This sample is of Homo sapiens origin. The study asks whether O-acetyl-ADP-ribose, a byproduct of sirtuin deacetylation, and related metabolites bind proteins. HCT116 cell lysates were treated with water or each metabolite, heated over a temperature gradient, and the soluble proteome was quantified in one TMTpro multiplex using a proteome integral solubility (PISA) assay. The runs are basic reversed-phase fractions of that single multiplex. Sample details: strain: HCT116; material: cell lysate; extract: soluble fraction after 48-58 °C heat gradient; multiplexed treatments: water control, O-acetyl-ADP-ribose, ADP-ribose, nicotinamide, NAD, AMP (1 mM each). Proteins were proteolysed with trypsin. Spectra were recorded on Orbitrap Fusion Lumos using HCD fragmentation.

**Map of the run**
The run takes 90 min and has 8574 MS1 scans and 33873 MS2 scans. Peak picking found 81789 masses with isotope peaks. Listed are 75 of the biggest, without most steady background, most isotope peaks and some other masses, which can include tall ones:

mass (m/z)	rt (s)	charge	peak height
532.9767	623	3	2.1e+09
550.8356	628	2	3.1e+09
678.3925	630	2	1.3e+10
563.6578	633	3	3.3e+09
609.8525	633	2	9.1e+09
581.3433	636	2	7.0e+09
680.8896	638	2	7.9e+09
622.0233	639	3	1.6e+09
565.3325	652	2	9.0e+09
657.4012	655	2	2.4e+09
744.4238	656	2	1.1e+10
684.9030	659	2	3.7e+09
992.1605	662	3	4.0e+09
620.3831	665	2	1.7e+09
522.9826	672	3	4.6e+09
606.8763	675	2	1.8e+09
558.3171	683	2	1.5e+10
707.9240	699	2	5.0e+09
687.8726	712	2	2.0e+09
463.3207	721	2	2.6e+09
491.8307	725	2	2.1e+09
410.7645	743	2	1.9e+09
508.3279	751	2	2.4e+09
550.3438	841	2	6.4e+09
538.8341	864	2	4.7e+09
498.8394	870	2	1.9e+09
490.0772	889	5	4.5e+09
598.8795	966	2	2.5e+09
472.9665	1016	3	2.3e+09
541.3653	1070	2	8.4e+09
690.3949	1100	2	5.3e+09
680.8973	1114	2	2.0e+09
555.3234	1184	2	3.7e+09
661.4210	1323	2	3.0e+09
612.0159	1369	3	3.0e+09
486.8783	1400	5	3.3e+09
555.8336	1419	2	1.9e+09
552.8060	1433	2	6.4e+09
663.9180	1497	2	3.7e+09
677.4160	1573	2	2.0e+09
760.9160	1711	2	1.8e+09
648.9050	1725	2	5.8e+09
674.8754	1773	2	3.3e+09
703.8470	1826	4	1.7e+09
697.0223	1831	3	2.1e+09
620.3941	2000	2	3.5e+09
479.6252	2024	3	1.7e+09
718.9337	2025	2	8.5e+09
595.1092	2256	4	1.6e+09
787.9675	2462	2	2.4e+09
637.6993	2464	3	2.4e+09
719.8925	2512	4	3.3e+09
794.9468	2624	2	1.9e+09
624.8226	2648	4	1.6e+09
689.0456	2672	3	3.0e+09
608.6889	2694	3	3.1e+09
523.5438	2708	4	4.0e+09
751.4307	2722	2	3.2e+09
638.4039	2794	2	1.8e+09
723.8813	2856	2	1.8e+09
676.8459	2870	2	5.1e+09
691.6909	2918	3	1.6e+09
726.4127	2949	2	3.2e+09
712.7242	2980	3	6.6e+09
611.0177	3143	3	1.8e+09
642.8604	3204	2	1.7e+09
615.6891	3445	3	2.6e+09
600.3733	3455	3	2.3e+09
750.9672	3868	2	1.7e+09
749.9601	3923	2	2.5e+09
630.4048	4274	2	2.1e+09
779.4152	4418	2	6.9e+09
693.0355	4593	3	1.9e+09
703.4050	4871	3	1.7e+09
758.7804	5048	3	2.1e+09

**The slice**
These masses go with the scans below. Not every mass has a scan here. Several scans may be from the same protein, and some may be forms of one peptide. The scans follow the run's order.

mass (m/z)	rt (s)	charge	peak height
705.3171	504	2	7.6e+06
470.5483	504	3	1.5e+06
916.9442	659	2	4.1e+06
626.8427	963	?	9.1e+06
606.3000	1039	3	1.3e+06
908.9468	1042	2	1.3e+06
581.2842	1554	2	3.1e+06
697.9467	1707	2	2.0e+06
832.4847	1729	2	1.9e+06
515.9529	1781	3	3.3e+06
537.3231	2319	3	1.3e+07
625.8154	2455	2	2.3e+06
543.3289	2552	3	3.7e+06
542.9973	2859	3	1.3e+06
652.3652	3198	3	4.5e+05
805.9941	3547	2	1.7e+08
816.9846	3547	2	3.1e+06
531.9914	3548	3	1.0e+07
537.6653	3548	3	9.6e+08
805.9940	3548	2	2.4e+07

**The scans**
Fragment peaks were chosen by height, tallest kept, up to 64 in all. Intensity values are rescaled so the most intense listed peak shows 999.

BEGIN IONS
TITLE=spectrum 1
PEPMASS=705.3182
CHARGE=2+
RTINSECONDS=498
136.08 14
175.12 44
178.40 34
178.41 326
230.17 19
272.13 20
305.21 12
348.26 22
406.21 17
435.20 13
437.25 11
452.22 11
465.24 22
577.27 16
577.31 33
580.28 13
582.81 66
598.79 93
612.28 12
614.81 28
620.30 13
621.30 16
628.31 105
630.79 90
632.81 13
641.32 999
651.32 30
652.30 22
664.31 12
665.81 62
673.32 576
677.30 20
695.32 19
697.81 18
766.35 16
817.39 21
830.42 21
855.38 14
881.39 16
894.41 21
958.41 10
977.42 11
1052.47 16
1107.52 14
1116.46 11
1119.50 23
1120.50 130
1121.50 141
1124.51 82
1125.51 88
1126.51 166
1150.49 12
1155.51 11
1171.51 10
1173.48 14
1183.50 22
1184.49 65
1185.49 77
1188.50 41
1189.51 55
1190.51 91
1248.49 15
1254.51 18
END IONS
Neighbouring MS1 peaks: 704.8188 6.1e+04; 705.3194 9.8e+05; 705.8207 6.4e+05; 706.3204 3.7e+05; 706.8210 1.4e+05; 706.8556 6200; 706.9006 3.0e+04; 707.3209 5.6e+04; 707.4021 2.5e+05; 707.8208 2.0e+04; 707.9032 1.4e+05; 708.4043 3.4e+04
Peak identities: 136.08 Y immonium; 175.12 y1; 272.13 y2-NH3; 305.21 cleaved tag; 435.20 y3-NH3; 437.25 a1; 452.22 y3; 465.24 b1; 580.28 y4; 612.28 b2; 651.32 y5; 673.32 precursor-CH4SO++; 695.32 b3-CH4SO; 766.35 b4-CH4SO; 881.39 y7-CH4SO; 894.41 b5-CH4SO; 958.41 b5; 1171.51 b7-CH4SO
Ranked matches:
- [TMTpro]-C[Carbamidomethyl]M[Oxidation]M[Oxidation]AQYNR	probable

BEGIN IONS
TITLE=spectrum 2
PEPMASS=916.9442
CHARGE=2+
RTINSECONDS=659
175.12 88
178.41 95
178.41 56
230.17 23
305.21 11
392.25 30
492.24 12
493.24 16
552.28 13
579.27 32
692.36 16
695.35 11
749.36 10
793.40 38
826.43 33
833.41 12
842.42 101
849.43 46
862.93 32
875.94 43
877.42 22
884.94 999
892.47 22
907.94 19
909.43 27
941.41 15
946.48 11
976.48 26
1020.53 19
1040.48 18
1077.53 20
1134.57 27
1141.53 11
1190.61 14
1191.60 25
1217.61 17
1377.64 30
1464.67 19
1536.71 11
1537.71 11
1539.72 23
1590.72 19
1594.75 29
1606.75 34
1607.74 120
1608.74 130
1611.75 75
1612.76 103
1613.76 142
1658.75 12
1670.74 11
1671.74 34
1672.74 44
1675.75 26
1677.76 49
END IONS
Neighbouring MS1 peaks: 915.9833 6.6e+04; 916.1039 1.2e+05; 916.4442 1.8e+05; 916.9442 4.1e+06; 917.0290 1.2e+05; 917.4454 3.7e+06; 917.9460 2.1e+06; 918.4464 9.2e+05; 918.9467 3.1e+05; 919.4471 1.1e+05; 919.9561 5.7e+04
Peak identities: 175.12 y1; 305.21 cleaved tag; 392.25 b1; 492.24 y4; 552.28 b2; 579.27 y5; 692.36 y6; 749.36 b4-CH4SO; 793.40 y7; 877.42 b5-CH4SO; 884.94 precursor-CH4SO++; 892.47 y8; 907.94 precursor-H2O++; 941.41 b5; 976.48 b6-CH4SO; 1020.53 y9; 1040.48 b6; 1077.53 b7-CH4SO; 1134.57 y10; 1141.53 b7; 1190.61 b8-CH4SO; 1217.61 y11-CH4SO; 1377.64 y12-CH4SO
Ranked matches:
- [TMTpro]-SC[Carbamidomethyl]M[Oxidation]NQVTISTTDR	probable

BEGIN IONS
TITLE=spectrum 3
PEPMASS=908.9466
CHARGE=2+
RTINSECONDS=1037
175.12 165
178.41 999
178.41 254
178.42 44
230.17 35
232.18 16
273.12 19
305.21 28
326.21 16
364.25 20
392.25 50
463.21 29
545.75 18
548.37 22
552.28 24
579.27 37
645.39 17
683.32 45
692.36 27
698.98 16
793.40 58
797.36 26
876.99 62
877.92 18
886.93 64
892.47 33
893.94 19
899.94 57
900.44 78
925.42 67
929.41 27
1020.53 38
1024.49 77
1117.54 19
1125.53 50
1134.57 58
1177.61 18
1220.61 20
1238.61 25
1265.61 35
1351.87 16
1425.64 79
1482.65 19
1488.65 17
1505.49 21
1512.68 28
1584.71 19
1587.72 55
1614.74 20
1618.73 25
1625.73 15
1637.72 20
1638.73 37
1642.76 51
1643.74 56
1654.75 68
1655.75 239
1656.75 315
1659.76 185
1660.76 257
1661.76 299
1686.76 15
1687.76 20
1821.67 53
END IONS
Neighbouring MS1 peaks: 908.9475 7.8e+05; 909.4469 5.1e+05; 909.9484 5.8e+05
Relative to scan 2, this peptide measures about 16.00 Da lighter. The peaks in common include scan 2's b2, y1, y5, y6, y7, y8, y9 and y10. Moved by the same mass: that scan's b5 to 925.42, b6 to 1024.49, b7 to 1125.53.
Peak identities: 175.12 y1; 273.12 y2-NH3; 305.21 cleaved tag; 364.25 a1; 392.25 b1; 552.28 b2; 579.27 y5; 683.32 b3; 692.36 y6; 793.40 y7; 797.36 b4; 892.47 y8; 899.94 precursor-H2O++; 900.44 precursor-NH3++; 925.42 b5; 1020.53 y9; 1024.49 b6; 1117.54 y10-NH3; 1125.53 b7; 1134.57 y10; 1220.61 b8-H2O; 1238.61 b8; 1265.61 y11; 1425.64 y12; 1642.76 b12
Ranked matches:
- [TMTpro]-SC[Carbamidomethyl]MNQVTISTTDR	secure

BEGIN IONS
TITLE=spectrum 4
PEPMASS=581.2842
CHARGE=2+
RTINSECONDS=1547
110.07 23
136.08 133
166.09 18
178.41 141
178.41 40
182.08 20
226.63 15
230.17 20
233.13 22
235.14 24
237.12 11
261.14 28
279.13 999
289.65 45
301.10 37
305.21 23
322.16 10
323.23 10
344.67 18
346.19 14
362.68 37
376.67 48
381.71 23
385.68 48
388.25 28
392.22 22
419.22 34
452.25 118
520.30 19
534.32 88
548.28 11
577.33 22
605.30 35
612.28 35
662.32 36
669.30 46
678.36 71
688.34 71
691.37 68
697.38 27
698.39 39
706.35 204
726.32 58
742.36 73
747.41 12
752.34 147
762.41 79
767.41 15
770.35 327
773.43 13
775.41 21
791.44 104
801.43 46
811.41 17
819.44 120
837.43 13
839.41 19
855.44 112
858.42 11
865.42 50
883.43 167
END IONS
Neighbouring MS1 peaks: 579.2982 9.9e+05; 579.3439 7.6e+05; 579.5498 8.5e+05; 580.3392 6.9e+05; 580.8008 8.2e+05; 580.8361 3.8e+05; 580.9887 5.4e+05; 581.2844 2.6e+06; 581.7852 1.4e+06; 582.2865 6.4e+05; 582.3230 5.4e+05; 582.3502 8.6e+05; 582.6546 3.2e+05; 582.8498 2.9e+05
Peak identities: 136.08 Y immonium; 182.08 y1; 279.13 y2; 305.21 cleaved tag; 392.22 y3; 452.25 b1; 548.28 b2-CH4SO; 605.30 b3-CH4SO; 612.28 b2; 669.30 b3; 706.35 b4-CH4SO; 742.36 a4; 752.34 b4-H2O; 770.35 b4; 819.44 b5-CH4SO; 855.44 a5; 865.42 b5-H2O; 883.43 b5
Ranked matches:
- [TMTpro]-M[Oxidation]C[Carbamidomethyl]GTLPY	secure

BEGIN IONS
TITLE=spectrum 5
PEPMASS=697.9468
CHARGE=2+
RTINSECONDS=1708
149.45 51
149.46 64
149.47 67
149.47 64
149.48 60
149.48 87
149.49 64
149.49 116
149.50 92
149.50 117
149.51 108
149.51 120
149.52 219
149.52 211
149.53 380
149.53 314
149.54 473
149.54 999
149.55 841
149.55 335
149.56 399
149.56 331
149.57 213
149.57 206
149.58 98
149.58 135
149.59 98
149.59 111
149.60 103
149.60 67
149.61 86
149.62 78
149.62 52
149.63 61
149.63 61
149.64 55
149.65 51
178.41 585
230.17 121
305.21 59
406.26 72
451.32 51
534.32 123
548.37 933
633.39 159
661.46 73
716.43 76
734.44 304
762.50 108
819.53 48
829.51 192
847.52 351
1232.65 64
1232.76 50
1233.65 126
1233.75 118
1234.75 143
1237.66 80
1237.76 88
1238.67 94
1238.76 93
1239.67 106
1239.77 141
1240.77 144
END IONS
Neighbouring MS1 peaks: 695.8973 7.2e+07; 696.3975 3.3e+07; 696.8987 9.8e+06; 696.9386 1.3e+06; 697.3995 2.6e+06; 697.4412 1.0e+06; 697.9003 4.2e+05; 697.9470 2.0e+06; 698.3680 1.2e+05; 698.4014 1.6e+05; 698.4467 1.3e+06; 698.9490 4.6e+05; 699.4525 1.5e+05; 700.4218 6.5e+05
Peak identities: 305.21 cleaved tag; 406.26 b1; 451.32 y1; 548.37 y2; 661.46 y3; 716.43 b4-H2O; 734.44 b4; 819.53 a5; 829.51 b5-H2O; 847.52 b5
Ranked matches:
- [TMTpro]-TIQSLPK[TMTpro]	probable

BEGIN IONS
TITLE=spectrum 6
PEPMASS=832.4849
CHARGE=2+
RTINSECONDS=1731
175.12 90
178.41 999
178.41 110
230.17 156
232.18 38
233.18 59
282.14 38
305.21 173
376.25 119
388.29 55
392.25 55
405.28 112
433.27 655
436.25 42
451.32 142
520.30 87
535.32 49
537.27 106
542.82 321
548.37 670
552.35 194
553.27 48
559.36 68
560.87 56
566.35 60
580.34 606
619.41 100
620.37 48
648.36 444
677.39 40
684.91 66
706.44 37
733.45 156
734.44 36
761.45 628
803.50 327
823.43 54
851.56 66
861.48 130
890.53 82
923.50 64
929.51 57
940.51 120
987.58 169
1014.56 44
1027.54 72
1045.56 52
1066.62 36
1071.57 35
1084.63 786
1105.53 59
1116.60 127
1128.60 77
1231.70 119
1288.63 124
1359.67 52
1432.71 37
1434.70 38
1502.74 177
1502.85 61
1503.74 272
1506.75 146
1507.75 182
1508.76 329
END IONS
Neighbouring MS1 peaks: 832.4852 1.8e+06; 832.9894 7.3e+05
Peak identities: 282.14 internal PPS; 305.21 cleaved tag; 405.28 a1; 433.27 b1; 451.32 y1; 537.27 internal PPSPSA; 542.82 y8++; 548.37 y2; 552.35 a2; 580.34 b2; 619.41 y3; 677.39 b3; 706.44 y4; 803.50 y5; 861.48 b5; 890.53 y6; 987.58 y7; 1045.56 b7; 1066.62 y8-H2O; 1084.63 y8; 1116.60 b8; 1231.70 y9
Ranked matches:
- [TMTpro]-QFPPSPSAPK[TMTpro]	secure

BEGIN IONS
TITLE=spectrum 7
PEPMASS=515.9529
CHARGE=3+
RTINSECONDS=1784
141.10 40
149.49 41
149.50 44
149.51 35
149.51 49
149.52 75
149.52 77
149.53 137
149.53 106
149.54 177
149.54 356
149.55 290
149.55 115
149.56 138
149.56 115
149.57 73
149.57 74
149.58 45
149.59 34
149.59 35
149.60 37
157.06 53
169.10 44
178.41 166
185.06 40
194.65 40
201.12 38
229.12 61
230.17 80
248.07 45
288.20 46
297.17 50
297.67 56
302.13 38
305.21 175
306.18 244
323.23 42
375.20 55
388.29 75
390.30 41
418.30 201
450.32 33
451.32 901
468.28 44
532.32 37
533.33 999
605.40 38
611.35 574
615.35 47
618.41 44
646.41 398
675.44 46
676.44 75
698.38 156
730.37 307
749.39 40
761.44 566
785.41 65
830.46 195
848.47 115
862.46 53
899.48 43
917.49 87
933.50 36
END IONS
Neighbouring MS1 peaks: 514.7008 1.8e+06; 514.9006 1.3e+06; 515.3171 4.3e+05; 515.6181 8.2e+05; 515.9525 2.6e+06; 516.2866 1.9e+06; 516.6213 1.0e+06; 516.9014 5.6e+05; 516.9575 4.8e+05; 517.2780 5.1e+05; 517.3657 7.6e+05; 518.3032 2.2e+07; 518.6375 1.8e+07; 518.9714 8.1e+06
Peak identities: 201.12 internal DL-CO; 229.12 internal DL; 248.07 internal SC[Carbamidomethyl]; 297.67 y2-NH3++; 305.21 cleaved tag; 306.18 y2++; 390.30 a1; 418.30 b1; 451.32 y1; 533.33 b2; 611.35 y2; 618.41 a3; 646.41 b3; 698.38 y3; 761.44 b4; 785.41 y4; 830.46 b5-H2O; 848.47 b5; 917.49 b6-H2O
Ranked matches:
- [TMTpro]-LDLDSSC[Carbamidomethyl]K[TMTpro]	secure

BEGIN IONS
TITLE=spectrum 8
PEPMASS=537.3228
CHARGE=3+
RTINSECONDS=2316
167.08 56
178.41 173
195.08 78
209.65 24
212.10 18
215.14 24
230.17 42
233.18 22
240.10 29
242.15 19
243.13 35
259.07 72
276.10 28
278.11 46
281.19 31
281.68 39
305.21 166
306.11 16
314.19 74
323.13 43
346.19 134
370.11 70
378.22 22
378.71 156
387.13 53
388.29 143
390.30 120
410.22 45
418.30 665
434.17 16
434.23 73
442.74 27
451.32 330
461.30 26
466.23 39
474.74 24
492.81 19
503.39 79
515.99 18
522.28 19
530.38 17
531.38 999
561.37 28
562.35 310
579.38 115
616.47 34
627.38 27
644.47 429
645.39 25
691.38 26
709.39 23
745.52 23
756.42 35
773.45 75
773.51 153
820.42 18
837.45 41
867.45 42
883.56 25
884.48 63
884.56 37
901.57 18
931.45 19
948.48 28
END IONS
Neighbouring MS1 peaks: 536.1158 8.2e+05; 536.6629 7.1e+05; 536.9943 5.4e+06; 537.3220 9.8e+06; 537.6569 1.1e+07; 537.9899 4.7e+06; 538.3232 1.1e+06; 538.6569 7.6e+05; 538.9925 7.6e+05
Peak identities: 215.14 internal LE-CO; 243.13 internal LE; 259.07 internal M[Oxidation]Q[Ammonia-loss]; 276.10 internal QM[Oxidation]; 281.68 y2++; 305.21 cleaved tag; 387.13 internal QM[Oxidation]Q[Ammonia-loss]; 390.30 a1; 418.30 b1; 451.32 y1; 474.74 y5-H2O++; 503.39 a2; 515.99 precursor-CH4SO+++; 531.38 b2; 562.35 y2; 616.47 a3; 644.47 b3; 645.39 y3-CH4SO; 691.38 y3-H2O; 709.39 y3; 745.52 a4; 773.45 y4-CH4SO; 773.51 b4; 820.42 y4-NH3; 837.45 y4; 883.56 b5-H2O; 901.57 b5; 948.48 y5-H2O
Ranked matches:
- [TMTpro]-LILEQM[Oxidation]Q[Ammonia-loss]K[TMTpro]	uncertain
- [TMTpro]-LILEQ[Ammonia-loss]M[Oxidation]QK[TMTpro]	outside chance
These differ only in where the modification sits.

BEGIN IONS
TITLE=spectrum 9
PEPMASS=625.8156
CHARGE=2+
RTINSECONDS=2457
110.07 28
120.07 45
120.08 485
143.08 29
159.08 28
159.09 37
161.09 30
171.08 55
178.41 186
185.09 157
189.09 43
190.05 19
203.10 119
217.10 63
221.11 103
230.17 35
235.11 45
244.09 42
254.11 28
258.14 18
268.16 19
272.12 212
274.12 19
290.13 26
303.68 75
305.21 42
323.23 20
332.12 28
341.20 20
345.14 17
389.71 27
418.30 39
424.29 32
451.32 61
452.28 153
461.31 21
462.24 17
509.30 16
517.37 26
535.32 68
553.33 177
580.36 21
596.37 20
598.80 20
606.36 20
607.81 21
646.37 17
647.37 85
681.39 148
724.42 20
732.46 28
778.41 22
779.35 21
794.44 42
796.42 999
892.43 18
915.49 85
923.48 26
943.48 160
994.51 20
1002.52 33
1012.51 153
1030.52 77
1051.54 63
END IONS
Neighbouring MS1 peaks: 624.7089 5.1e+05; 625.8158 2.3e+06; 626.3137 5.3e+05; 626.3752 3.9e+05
Peak identities: 120.07 y1; 120.08 F immonium; 161.09 internal ST-CO; 171.08 internal ST-H2O; 189.09 internal ST; 203.10 y2-H2O; 217.10 internal FS-H2O; 221.11 y2; 235.11 internal FS; 244.09 internal AGD; 290.13 y3-H2O; 305.21 cleaved tag; 345.14 internal TAGD; 424.29 a1; 452.28 b1; 535.32 b2-H2O; 553.33 b2; 596.37 a3; 606.36 b3-H2O; 681.39 b4; 778.41 b5-H2O; 796.42 b5; 915.49 a6; 943.48 b6; 1002.52 a7; 1012.51 b7-H2O; 1030.52 b7
Ranked matches:
- [TMTpro]-FTAGDFSTT	secure

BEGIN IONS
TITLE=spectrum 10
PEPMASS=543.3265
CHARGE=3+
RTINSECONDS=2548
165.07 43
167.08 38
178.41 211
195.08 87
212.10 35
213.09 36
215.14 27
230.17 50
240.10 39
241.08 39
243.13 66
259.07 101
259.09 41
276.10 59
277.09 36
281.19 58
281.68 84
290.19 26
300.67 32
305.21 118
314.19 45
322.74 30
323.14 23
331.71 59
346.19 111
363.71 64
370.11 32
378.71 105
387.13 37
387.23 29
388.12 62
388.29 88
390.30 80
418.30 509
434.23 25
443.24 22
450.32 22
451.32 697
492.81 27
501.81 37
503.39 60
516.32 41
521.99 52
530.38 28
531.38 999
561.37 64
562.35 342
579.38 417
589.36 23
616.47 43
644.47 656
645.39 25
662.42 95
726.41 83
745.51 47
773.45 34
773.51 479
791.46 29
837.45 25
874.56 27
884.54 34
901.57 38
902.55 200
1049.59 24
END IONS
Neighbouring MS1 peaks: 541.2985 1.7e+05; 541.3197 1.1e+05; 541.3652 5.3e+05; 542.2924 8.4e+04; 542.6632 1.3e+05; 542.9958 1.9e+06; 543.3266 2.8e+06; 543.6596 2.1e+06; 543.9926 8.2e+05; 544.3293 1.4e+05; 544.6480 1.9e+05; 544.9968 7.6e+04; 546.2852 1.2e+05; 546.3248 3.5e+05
Peak identities: 215.14 internal LE-CO; 241.08 internal EQ[Deamidated]-H2O; 243.13 internal LE; 259.09 internal EQ[Deamidated]; 276.10 internal M[Oxidation]Q; 277.09 internal Q[Deamidated]M[Oxidation]; 281.68 y2-NH3++; 290.19 y2++; 305.21 cleaved tag; 331.71 y3-CH4SO++; 363.71 y3++; 390.30 a1; 418.30 b1; 451.32 y1; 503.39 a2; 521.99 precursor-CH4SO+++; 531.38 b2; 561.37 y2-H2O; 562.35 y2-NH3; 579.38 y2; 616.47 a3; 644.47 b3; 662.42 y3-CH4SO; 726.41 y3; 745.51 a4; 773.51 b4; 791.46 y4-CH4SO; 837.45 y4-H2O; 874.56 a5; 884.54 b5-H2O; 902.55 b5; 1049.59 b6
Ranked matches:
- [TMTpro]-LILEQ[Deamidated]M[Oxidation]QK[TMTpro]	secure

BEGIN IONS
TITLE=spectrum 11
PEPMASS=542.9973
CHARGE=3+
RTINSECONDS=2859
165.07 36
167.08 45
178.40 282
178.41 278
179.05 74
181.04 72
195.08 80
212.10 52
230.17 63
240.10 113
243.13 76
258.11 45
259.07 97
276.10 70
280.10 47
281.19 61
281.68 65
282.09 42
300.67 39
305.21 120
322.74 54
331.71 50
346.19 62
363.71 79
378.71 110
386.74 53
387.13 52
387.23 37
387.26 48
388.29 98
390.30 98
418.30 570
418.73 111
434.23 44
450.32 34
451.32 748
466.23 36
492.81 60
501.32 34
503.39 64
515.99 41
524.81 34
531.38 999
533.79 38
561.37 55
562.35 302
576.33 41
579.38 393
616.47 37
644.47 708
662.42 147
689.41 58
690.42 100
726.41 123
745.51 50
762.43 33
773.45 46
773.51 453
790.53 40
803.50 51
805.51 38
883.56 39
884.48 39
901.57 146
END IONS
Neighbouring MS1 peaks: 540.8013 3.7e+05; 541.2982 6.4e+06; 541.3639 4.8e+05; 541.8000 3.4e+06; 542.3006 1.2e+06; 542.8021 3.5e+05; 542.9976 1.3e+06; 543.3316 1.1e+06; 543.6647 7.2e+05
Compared with scan 10, the neutral mass is about 0.99 Da lighter. Shared peaks include that scan's b1, b2, b3, b4, y1, y2, y3 and y3++. Shifted by that mass: scan 10's b5 to 901.57.
Peak identities: 240.10 internal EQ-H2O; 243.13 internal LE; 258.11 internal EQ; 276.10 internal QM[Oxidation]; 281.68 y2-NH3++; 305.21 cleaved tag; 331.71 y3-CH4SO++; 363.71 y3++; 390.30 a1; 418.30 b1; 451.32 y1; 503.39 a2; 531.38 b2; 561.37 y2-H2O; 562.35 y2-NH3; 579.38 y2; 616.47 a3; 644.47 b3; 662.42 y3-CH4SO; 726.41 y3; 745.51 a4; 773.51 b4; 883.56 b5-H2O; 901.57 b5
Ranked matches:
- [TMTpro]-LILEQM[Oxidation]QK[TMTpro]	secure

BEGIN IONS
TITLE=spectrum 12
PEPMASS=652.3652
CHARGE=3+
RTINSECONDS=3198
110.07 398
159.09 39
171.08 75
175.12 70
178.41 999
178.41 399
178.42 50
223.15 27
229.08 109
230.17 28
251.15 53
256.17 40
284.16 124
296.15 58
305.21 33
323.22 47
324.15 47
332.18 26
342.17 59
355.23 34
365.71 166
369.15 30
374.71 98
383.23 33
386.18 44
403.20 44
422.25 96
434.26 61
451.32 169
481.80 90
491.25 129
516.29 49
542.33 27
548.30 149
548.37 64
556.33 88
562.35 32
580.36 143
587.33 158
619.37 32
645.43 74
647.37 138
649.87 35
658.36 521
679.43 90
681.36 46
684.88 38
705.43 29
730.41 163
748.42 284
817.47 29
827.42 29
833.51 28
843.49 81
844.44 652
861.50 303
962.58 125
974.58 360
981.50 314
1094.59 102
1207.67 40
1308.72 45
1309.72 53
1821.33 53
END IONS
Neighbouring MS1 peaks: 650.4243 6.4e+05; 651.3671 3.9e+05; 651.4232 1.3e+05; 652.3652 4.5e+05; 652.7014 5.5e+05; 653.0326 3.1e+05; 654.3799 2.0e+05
Peak identities: 110.07 H immonium; 159.09 W immonium; 175.12 y1; 223.15 internal LH-CO; 251.15 internal LH; 256.17 internal AAI; 296.15 internal HW-CO; 305.21 cleaved tag; 324.15 internal HW; 386.18 y3-NH3; 403.20 y3; 434.26 b1; 491.25 y8++; 516.29 y4; 548.30 b2; 556.33 b7++; 587.33 y5; 619.37 a3; 647.37 b3; 658.36 y6; 684.88 b9++; 730.41 b4-H2O; 748.42 b4; 827.42 y7-NH3; 833.51 a5; 843.49 b5-H2O; 844.44 y7; 861.50 b5; 974.58 b6; 981.50 y8; 1094.59 y9; 1207.67 y10; 1308.72 y11; 1309.72 y11 M+1
Ranked matches:
- [TMTpro]-ENVTLLHWAAINNR	secure

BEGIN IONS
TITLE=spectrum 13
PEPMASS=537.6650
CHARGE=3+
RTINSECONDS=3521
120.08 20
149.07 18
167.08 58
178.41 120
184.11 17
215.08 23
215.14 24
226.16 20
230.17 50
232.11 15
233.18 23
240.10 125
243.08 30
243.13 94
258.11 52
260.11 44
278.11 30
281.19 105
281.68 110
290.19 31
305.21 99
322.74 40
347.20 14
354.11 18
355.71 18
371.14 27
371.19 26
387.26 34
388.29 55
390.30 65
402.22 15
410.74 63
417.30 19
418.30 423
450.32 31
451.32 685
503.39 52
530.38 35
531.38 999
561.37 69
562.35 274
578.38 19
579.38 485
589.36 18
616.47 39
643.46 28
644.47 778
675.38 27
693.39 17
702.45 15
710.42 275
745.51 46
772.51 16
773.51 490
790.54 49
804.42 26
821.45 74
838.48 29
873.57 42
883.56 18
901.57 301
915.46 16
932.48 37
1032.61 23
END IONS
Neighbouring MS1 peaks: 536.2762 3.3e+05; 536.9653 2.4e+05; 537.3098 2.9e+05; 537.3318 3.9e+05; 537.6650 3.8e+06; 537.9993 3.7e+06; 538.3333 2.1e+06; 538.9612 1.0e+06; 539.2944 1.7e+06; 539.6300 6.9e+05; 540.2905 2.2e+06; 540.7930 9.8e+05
Relative to scan 11, the neutral mass is about 16.00 Da lighter. Recurring here: scan 11's b1, b2, b3, b4, b5, y1 and y2. Shifted by that mass, divided by the ion's charge: that scan's y3 to 710.42, y3++ to 355.71.
Peak identities: 215.14 internal LE-CO; 226.16 y1++; 232.11 internal QM-CO; 240.10 internal EQ-H2O; 243.13 internal LE; 258.11 internal EQ; 260.11 internal QM; 281.68 y2-NH3++; 290.19 y2++; 305.21 cleaved tag; 347.20 y3-NH3++; 355.71 y3++; 371.19 internal LEQ; 390.30 a1; 418.30 b1; 451.32 y1; 503.39 a2; 531.38 b2; 561.37 y2-H2O; 562.35 y2-NH3; 579.38 y2; 616.47 a3; 644.47 b3; 693.39 y3-NH3; 710.42 y3; 745.51 a4; 773.51 b4; 821.45 y4-NH3; 838.48 y4; 873.57 a5; 883.56 b5-H2O; 901.57 b5; 1032.61 b6
Ranked matches:
- [TMTpro]-LILEQMQK[TMTpro]	secure

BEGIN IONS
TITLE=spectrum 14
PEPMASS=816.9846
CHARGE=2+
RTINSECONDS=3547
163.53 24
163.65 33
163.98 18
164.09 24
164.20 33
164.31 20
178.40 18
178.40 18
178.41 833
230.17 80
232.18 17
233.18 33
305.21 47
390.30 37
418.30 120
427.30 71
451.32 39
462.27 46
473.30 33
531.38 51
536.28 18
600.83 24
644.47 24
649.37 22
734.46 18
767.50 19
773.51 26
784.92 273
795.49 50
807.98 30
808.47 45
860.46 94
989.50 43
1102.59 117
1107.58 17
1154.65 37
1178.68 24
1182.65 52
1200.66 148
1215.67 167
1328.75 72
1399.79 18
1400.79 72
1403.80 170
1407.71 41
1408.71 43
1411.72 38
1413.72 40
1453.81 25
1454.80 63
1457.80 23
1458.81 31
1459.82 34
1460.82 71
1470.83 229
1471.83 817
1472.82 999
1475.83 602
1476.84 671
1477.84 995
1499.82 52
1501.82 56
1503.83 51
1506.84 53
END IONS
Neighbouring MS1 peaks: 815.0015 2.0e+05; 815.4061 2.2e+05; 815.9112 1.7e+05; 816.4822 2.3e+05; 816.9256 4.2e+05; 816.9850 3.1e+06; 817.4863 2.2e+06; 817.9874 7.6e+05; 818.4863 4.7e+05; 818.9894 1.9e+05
Peak identities: 305.21 cleaved tag; 390.30 a1; 418.30 b1; 451.32 y1; 531.38 b2; 644.47 b3; 767.50 a4; 795.49 b4; 807.98 precursor-H2O++; 808.47 precursor-NH3++; 989.50 y5; 1102.59 y6; 1154.65 a7; 1182.65 b7; 1215.67 y7
Ranked matches:
- [TMTpro]-LILEQMQK[TMTpro] + a sodium ion in place of a proton (+21.982 Da) (site open)	uncertain

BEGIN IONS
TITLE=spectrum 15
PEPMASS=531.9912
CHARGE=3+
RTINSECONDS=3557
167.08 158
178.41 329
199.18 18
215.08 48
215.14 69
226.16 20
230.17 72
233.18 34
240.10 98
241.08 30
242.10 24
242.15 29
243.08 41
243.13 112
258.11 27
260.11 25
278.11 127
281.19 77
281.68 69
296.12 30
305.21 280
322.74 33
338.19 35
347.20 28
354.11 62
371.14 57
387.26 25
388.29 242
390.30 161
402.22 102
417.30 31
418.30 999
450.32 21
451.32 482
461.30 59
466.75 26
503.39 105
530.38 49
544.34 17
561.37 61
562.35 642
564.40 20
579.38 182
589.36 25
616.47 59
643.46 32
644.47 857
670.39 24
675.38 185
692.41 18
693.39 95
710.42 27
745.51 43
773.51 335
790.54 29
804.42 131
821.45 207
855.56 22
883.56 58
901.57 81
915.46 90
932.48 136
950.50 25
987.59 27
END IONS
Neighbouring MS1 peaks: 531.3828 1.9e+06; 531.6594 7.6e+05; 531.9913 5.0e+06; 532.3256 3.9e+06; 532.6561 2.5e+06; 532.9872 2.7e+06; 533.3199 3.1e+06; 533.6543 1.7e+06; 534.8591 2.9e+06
Peak identities: 215.08 internal MQ[Ammonia-loss]-CO; 215.14 internal LE-CO; 226.16 y1++; 240.10 internal EQ-H2O; 243.08 internal MQ[Ammonia-loss]; 243.13 internal LE; 258.11 internal EQ; 260.11 internal QM; 281.68 y2++; 305.21 cleaved tag; 347.20 y3++; 371.14 internal QMQ[Ammonia-loss]; 390.30 a1; 418.30 b1; 451.32 y1; 466.75 y5-H2O++; 503.39 a2; 544.34 y2-H2O; 562.35 y2; 616.47 a3; 644.47 b3; 675.38 y3-H2O; 693.39 y3; 745.51 a4; 773.51 b4; 804.42 y4-NH3; 821.45 y4; 883.56 b5-H2O; 901.57 b5; 932.48 y5-H2O; 950.50 y5
Ranked matches:
- [TMTpro]-LILEQMQ[Ammonia-loss]K[TMTpro]	uncertain
- [TMTpro]-LILEQ[Ammonia-loss]MQK[TMTpro]	outside chance
These differ only in where the modification sits.

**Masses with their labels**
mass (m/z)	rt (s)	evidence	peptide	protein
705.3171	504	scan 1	[TMTpro]-C[Carbamidomethyl]M[Oxidation]M[Oxidation]AQYNR	STIP1
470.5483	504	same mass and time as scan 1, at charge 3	[TMTpro]-C[Carbamidomethyl]M[Oxidation]M[Oxidation]AQYNR	STIP1
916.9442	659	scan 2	[TMTpro]-SC[Carbamidomethyl]M[Oxidation]NQVTISTTDR	CHEK1
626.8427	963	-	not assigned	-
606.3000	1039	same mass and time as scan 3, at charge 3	[TMTpro]-SC[Carbamidomethyl]MNQVTISTTDR	CHEK1
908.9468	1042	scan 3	[TMTpro]-SC[Carbamidomethyl]MNQVTISTTDR	CHEK1
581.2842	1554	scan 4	[TMTpro]-M[Oxidation]C[Carbamidomethyl]GTLPY	CHEK1
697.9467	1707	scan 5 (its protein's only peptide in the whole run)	[TMTpro]-TIQSLPK[TMTpro]	CHST4 (rests on one peptide)
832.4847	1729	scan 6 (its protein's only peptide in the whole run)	[TMTpro]-QFPPSPSAPK[TMTpro]	PEX14 (rests on one peptide)
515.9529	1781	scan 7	[TMTpro]-LDLDSSC[Carbamidomethyl]K[TMTpro]	STIP1
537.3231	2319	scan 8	[TMTpro]-LILEQM[Oxidation]Q[Ammonia-loss]K[TMTpro] (uncertain)	STIP1, if the peptide is right
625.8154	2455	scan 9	[TMTpro]-FTAGDFSTT	ATP6V1D
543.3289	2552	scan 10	[TMTpro]-LILEQ[Deamidated]M[Oxidation]QK[TMTpro]	STIP1
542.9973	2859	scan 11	[TMTpro]-LILEQM[Oxidation]QK[TMTpro]	STIP1
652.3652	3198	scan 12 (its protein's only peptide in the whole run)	[TMTpro]-ENVTLLHWAAINNR	ZDHHC17 (rests on one peptide)
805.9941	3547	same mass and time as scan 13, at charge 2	[TMTpro]-LILEQMQK[TMTpro]	STIP1
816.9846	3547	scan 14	[TMTpro]-LILEQMQK[TMTpro] + a sodium ion in place of a proton (+21.982 Da) (site open) (only a guess)	STIP1, if the peptide is right
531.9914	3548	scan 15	[TMTpro]-LILEQMQ[Ammonia-loss]K[TMTpro] (only a guess)	STIP1, if the peptide is right
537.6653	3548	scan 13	[TMTpro]-LILEQMQK[TMTpro]	STIP1
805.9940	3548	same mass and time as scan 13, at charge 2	[TMTpro]-LILEQMQK[TMTpro]	STIP1

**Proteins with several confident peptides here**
- Scans 1, 7, 10, 11 and 13: 3 peptides of Stress-induced-phosphoprotein 1 (STIP1, P31948). These scans cover residues 455-462, 471-478 and 506-513 of its 543 residues. Scans 8, 14 and 15 may belong here too.
- Scans 2, 3 and 4: 2 peptides of Serine/threonine-protein kinase Chk1 (CHEK1, O14757). These scans cover residues 167-173 and 407-419 of its 476 residues.